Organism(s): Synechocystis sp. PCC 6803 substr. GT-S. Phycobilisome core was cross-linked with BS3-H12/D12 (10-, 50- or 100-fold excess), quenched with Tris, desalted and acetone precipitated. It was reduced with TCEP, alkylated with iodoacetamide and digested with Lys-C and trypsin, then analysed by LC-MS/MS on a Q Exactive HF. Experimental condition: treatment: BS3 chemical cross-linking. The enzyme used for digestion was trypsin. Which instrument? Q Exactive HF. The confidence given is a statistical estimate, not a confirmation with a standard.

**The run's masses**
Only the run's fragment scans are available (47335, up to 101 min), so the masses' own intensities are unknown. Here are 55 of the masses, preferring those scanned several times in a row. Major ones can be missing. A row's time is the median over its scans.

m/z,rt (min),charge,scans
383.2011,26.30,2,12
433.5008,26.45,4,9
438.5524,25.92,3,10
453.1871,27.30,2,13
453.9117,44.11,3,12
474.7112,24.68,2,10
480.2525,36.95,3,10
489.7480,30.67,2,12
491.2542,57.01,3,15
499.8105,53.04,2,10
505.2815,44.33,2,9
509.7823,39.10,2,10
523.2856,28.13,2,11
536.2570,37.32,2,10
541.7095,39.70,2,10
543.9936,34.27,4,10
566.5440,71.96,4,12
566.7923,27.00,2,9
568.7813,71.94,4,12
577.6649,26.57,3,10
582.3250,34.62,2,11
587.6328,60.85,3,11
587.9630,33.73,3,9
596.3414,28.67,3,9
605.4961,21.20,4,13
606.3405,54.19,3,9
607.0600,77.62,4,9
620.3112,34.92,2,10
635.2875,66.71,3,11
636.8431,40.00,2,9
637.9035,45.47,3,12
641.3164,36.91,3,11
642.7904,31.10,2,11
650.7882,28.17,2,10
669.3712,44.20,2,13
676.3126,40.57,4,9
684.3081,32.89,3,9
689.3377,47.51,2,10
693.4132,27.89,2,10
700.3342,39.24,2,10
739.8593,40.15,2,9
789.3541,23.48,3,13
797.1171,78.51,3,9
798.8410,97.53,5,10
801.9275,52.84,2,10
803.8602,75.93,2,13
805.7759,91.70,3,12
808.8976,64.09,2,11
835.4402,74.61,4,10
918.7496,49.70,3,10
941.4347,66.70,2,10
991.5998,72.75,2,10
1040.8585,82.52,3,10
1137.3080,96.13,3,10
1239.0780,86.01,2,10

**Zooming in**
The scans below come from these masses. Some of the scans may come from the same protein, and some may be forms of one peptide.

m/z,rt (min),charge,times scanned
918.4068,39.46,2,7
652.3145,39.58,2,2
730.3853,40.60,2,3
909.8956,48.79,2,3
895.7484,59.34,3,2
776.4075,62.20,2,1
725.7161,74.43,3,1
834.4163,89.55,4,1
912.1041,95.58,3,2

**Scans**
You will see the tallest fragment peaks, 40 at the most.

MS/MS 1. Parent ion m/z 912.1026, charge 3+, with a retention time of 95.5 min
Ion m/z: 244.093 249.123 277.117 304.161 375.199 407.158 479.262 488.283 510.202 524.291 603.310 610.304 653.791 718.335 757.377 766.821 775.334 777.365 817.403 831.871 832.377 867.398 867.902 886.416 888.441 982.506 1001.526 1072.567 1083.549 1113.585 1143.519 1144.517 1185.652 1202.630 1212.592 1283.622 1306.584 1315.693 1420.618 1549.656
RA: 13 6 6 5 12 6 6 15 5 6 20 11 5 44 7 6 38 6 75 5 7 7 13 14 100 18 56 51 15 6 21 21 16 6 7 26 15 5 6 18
Ions assigned: 304.161 y2 +ER; 375.199 y3 +A; 488.283 y4 +I; 603.310 y5 +D; 718.335 y6 +D; 817.403 y7 +V; 888.441 y8 +A; 1001.526 y9 +L; 1072.567 y10 +A; 1185.652 y11 +L; 479.262 b4; 610.304 b5 +M; 757.377 b6 +F; 886.416 b7 +E; 1143.519 b9 +EQ; 1306.584 b10 +Y; 653.791 b10++; 1420.618 b11 +N; 1549.656 b12 +E; 775.334 b12++; 831.871 b13++ +L; 867.398 b14++ +A; 766.821 b12-NH3++; 244.093 NE internal; 249.123 FE-CO internal; 277.117 FE internal; 407.158 YNE internal; 832.377 b13++ M+1; 867.902 b14++ M+1; 1144.517 b9 M+1
Candidate peptides:
  DLHLMFEEQYNELALAVDDIAER [99%]
Protein: Protein MrgA (mrgA, P73321)

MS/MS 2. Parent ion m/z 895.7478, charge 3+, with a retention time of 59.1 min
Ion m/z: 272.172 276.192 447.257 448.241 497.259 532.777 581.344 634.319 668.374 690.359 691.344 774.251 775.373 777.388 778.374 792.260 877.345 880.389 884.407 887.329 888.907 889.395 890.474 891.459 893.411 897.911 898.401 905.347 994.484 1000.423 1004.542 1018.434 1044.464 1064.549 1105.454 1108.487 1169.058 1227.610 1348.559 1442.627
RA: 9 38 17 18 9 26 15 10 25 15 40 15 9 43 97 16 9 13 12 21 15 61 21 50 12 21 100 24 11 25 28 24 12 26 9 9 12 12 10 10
Ions assigned: 272.172 y2 +PR; 893.411 y16++; 1108.487 y19++ +EWD; 884.407 y16-H2O++
Candidate peptides:
  GIEGLEWDGENLVTNDM[+15.9949]AQTSHPR [60%]
  another sequence or form [40%]
Protein: Slr0600 protein (slr0600, P74746), if the peptide is right

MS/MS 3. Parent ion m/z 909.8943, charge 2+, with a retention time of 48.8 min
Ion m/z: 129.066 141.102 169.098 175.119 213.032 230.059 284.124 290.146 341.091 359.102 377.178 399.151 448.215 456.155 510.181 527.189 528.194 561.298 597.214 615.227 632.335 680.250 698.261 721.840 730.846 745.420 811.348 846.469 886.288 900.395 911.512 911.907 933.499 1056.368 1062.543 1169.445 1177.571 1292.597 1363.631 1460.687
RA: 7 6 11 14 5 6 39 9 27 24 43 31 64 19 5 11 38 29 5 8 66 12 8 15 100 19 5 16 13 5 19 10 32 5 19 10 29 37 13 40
Ions assigned: 175.119 y1 +R; 290.146 y2 +D; 377.178 y3 +S; 448.215 y4 +A; 561.298 y5 +L; 632.335 y6 +A; 745.420 y7 +I; 846.469 y8 +T; 933.499 y9 +S; 1062.543 y10 +E; 1177.571 y11 +D; 1292.597 y12 +D; 1363.631 y13 +A; 1460.687 y14 +P; 730.846 y14++; 359.102 b3 +C[+39.9949]SQ; 456.155 b4 +P; 527.189 b5 +A; 886.288 b8 +DDE; 721.840 y14-H2O++; 213.032 b2-H2O; 341.091 b3-H2O; 1169.445 b11-H2O; 141.102 PA-CO internal; 169.098 PA internal; 284.124 PAD internal; 399.151 PADD internal; 528.194 PADDE internal; 615.227 PADDES internal
Candidate peptides:
  C[+39.9949]SQPADDESTIALASDR [75%]
  another sequence or form [25%]
Protein: Protein MrgA (mrgA, P73321), if the peptide is right

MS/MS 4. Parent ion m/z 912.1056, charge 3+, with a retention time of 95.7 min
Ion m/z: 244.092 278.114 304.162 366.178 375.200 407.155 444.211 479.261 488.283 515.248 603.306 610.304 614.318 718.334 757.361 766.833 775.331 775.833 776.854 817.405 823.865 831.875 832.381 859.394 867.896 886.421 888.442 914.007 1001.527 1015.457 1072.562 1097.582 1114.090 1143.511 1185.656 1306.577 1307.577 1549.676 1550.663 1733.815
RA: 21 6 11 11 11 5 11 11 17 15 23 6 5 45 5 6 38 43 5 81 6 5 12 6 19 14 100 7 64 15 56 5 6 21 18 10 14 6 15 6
The same precursor as scan 1 and at about the same time. Recurring here: that scan's y4, y5, y6, y7, y8, y9, y10 and y11.
Ions assigned: 304.162 y2 +ER; 375.200 y3 +A; 488.283 y4 +I; 603.306 y5 +D; 718.334 y6 +D; 817.405 y7 +V; 888.442 y8 +A; 1001.527 y9 +L; 1072.562 y10 +A; 1185.656 y11 +L; 366.178 b3 +DLH; 479.261 b4 +L; 610.304 b5 +M; 757.361 b6 +F; 886.421 b7 +E; 1015.457 b8 +E; 1143.511 b9 +Q; 1306.577 b10 +Y; 1549.676 b12 +NE; 775.331 b12++; 831.875 b13++ +L; 1733.815 b14 +A; 766.833 b12-NH3++; 244.092 NE internal; 278.114 YN internal; 407.155 YNE internal; 775.833 b12++ M+1; 1307.577 b10 M+1
Candidate peptides:
  DLHLMFEEQYNELALAVDDIAER [99%]
Protein: Protein MrgA (mrgA, P73321)

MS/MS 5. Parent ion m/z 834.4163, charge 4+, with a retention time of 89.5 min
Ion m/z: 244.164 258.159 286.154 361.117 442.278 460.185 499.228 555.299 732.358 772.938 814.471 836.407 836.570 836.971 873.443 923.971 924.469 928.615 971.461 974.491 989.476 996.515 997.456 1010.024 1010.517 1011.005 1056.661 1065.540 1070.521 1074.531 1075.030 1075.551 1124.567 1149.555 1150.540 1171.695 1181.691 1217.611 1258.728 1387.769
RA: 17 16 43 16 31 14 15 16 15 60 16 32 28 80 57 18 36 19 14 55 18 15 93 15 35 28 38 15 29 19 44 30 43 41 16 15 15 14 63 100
Ions assigned: 974.491 y7; 1217.611 y10 +GSV; 873.443 y15++; 923.971 y16++ +T; 1010.024 y18++ +AT; 1074.531 y19++ +E; 989.476 b10; 971.461 b28+++; 836.407 y14-NH3++; 1065.540 y19-H2O++; 1070.521 b11-H2O; 924.469 y16++ M+1; 1075.030 y19++ M+1
Candidate peptides:
  MSGVELVDGTVVEATTGLINMGSVYHNHYLK [90%]
Protein: Slr0600 protein (slr0600, P74746)

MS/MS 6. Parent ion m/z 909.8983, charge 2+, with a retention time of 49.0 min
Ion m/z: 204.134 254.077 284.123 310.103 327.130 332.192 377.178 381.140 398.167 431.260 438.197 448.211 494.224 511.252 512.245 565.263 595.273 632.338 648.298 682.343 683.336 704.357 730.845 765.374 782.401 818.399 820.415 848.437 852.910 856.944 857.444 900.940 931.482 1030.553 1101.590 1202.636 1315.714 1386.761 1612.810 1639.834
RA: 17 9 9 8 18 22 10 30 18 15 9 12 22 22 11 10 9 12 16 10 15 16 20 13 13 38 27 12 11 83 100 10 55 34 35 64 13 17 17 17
Ions assigned: 377.178 y3 +SDR; 448.211 y4 +A; 632.338 y6 +AL; 730.845 y14++
Candidate peptides:
  C[+57.0215]SQ[-17.0265]PADDESTIALASDR [40%]
  another sequence or form [60%]
Protein: Protein MrgA (mrgA, P73321), if the peptide is right

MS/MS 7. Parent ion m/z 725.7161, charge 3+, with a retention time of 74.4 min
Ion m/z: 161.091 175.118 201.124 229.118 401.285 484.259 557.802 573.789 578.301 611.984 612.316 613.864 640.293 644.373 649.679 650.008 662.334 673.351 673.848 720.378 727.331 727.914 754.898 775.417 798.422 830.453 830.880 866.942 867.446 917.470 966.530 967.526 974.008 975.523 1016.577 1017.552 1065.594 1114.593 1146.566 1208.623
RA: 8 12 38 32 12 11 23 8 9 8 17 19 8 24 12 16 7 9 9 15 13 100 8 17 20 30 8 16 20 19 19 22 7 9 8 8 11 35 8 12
Ions assigned: 175.118 y1 +R; 401.285 y3 +LL; 644.373 y6 +GAD; 830.453 y7 +W; 967.526 y8 +H; 484.259 y8++; 754.898 y13++; 798.422 y14++ +S; 866.942 y15++ +H; 917.470 y16++ +T; 611.984 y16+++; 974.008 y17++ +I; 649.679 y17+++; 229.118 b2 +DI; 1208.623 b11; 673.351 b12++ +H; 201.124 a2; 612.316 y16+++ M+1; 650.008 y17+++ M+1; 673.848 b12++ M+1; 867.446 y15++ M+1
Candidate peptides:
  DIITHSTQQALHWGADLLR [99%]
Protein: Slr0600 protein (slr0600, P74746)

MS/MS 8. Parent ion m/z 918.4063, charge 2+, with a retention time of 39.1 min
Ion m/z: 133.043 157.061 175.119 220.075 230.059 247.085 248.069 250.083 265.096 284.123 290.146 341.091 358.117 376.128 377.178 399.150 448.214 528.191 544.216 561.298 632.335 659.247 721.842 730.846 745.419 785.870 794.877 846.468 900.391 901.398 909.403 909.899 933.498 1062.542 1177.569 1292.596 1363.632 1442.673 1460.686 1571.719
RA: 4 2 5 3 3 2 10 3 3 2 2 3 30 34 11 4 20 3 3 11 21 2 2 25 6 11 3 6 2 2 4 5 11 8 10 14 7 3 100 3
Ions assigned: 175.119 y1 +R; 290.146 y2 +D; 377.178 y3 +S; 448.214 y4 +A; 561.298 y5 +L; 632.335 y6 +A; 745.419 y7 +I; 846.468 y8 +T; 933.498 y9 +S; 1062.542 y10 +E; 1177.569 y11 +D; 1292.596 y12 +D; 1363.632 y13 +A; 1460.686 y14 +P; 730.846 y14++; 794.877 y15++ +Q; 248.069 b2 +C[+57.0215]S; 376.128 b3 +Q; 544.216 b5 +PA; 659.247 b6 +D; 1442.673 y14-H2O; 721.842 y14-H2O++; 1571.719 y15-NH3; 785.870 y15-H2O++; 230.059 b2-H2O; 358.117 b3-H2O; 133.043 a1; 220.075 a2; 909.403 prec-H2O++; 909.899 prec-NH3++; 284.123 PAD internal; 399.150 PADD internal; 528.191 PADDE internal
Candidate peptides:
  C[+57.0215]SQPADDESTIALASDR [99%]
Protein: Protein MrgA (mrgA, P73321)

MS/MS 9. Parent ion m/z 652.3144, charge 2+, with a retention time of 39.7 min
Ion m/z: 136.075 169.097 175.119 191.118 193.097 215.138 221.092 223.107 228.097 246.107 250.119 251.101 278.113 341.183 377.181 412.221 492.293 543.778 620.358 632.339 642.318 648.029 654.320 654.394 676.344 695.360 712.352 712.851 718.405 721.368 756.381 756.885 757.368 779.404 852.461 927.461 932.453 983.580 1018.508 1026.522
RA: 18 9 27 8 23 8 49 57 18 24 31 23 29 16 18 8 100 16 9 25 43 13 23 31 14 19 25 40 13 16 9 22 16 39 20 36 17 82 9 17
Ions assigned: 175.119 y1 +R; 642.318 y6; 1026.522 y10; 278.113 b2 +NY; 377.181 b3 +V; 250.119 a2; 136.075 Imm-Y
Candidate peptides:
  NYVGLDPDTPGR [90%]
Protein: Slr0600 protein (slr0600, P74746)

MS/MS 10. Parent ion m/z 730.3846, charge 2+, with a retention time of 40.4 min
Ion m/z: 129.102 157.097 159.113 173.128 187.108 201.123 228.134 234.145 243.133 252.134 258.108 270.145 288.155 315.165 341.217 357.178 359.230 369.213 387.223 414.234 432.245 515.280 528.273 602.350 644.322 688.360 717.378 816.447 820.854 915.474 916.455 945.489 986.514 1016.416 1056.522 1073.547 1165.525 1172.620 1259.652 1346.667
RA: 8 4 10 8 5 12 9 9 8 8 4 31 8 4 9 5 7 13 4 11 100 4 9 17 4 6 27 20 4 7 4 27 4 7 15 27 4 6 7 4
Ions assigned: 234.145 y2 +SK; 432.245 y4 +PT; 602.350 y6 +GI; 717.378 y7 +D; 816.447 y8 +V; 945.489 y9 +E; 1073.547 y10 +Q; 1172.620 y11 +V; 1259.652 y12 +S; 1346.667 y13 +S; 201.123 b2 +LS; 288.155 b3 +S; 387.223 b4 +V; 515.280 b5 +Q; 644.322 b6 +E; 129.102 y1-H2O; 414.234 y4-H2O; 1056.522 y10-NH3; 528.273 y10-H2O++; 270.145 b3-H2O; 369.213 b4-H2O; 173.128 a2; 359.230 a4; 159.113 SV-CO internal; 187.108 SV internal; 228.134 VQ internal; 258.108 QE internal; 315.165 SVQ internal; 357.178 VQE internal
Candidate peptides:
  LSSVQEVDGIPTSK [99%]
Protein: Protein MrgA (mrgA, P73321)

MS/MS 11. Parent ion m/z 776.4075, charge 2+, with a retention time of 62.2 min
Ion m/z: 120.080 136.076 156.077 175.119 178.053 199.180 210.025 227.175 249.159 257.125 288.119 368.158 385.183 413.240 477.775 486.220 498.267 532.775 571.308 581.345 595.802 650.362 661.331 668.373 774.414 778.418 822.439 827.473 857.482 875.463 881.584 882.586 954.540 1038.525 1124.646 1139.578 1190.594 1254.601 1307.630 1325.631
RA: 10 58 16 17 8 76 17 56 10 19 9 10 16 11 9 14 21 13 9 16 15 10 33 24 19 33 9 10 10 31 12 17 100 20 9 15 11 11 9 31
Ions assigned: 156.077 y1 +H; 257.125 y2 +T; 385.183 y3 +Q; 498.267 y4 +L; 661.331 y5 +Y; 774.414 y6 +L; 875.463 y7 +T; 1038.525 y8 +Y; 1139.578 y9 +T; 1254.601 y10 +D; 1325.631 y11 +A; 227.175 b2 +LL; 413.240 b4 +AD; 368.158 y3-NH3; 1307.630 y11-H2O; 199.180 a2; 288.119 ADT internal; 136.076 Imm-Y
Candidate peptides:
  LLADTYTLYLQTH [99%]
Protein: Protein MrgA (mrgA, P73321)

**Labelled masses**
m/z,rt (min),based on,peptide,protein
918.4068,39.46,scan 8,C[+57.0215]SQPADDESTIALASDR,mrgA
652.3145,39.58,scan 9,NYVGLDPDTPGR,Slr0600 protein (P74746)
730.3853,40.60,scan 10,LSSVQEVDGIPTSK,mrgA
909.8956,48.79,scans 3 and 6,C[+39.9949]SQPADDESTIALASDR (uncertain),"mrgA, if the peptide is right"
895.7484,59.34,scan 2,GIEGLEWDGENLVTNDM[+15.9949]AQTSHPR (uncertain),"Slr0600 protein (P74746), if the peptide is right"
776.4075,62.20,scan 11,LLADTYTLYLQTH,mrgA
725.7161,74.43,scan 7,DIITHSTQQALHWGADLLR,Slr0600 protein (P74746)
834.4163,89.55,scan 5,MSGVELVDGTVVEATTGLINMGSVYHNHYLK,Slr0600 protein (P74746)
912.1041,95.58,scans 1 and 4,DLHLMFEEQYNELALAVDDIAER,mrgA

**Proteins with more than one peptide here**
- Scans 1, 4, 8, 10 and 11: 4 peptides of Protein MrgA (mrgA, P73321). These scans cover residues 23-35, 48-70, 88-101 and 124-140 of its 156 residues. Scans 3 and 6 may belong here too.
- Scans 5, 7 and 9: 3 peptides of Slr0600 protein (slr0600, P74746). These scans cover residues 59-89 and 229-259 of its 326 residues. Scan 2 may belong here too.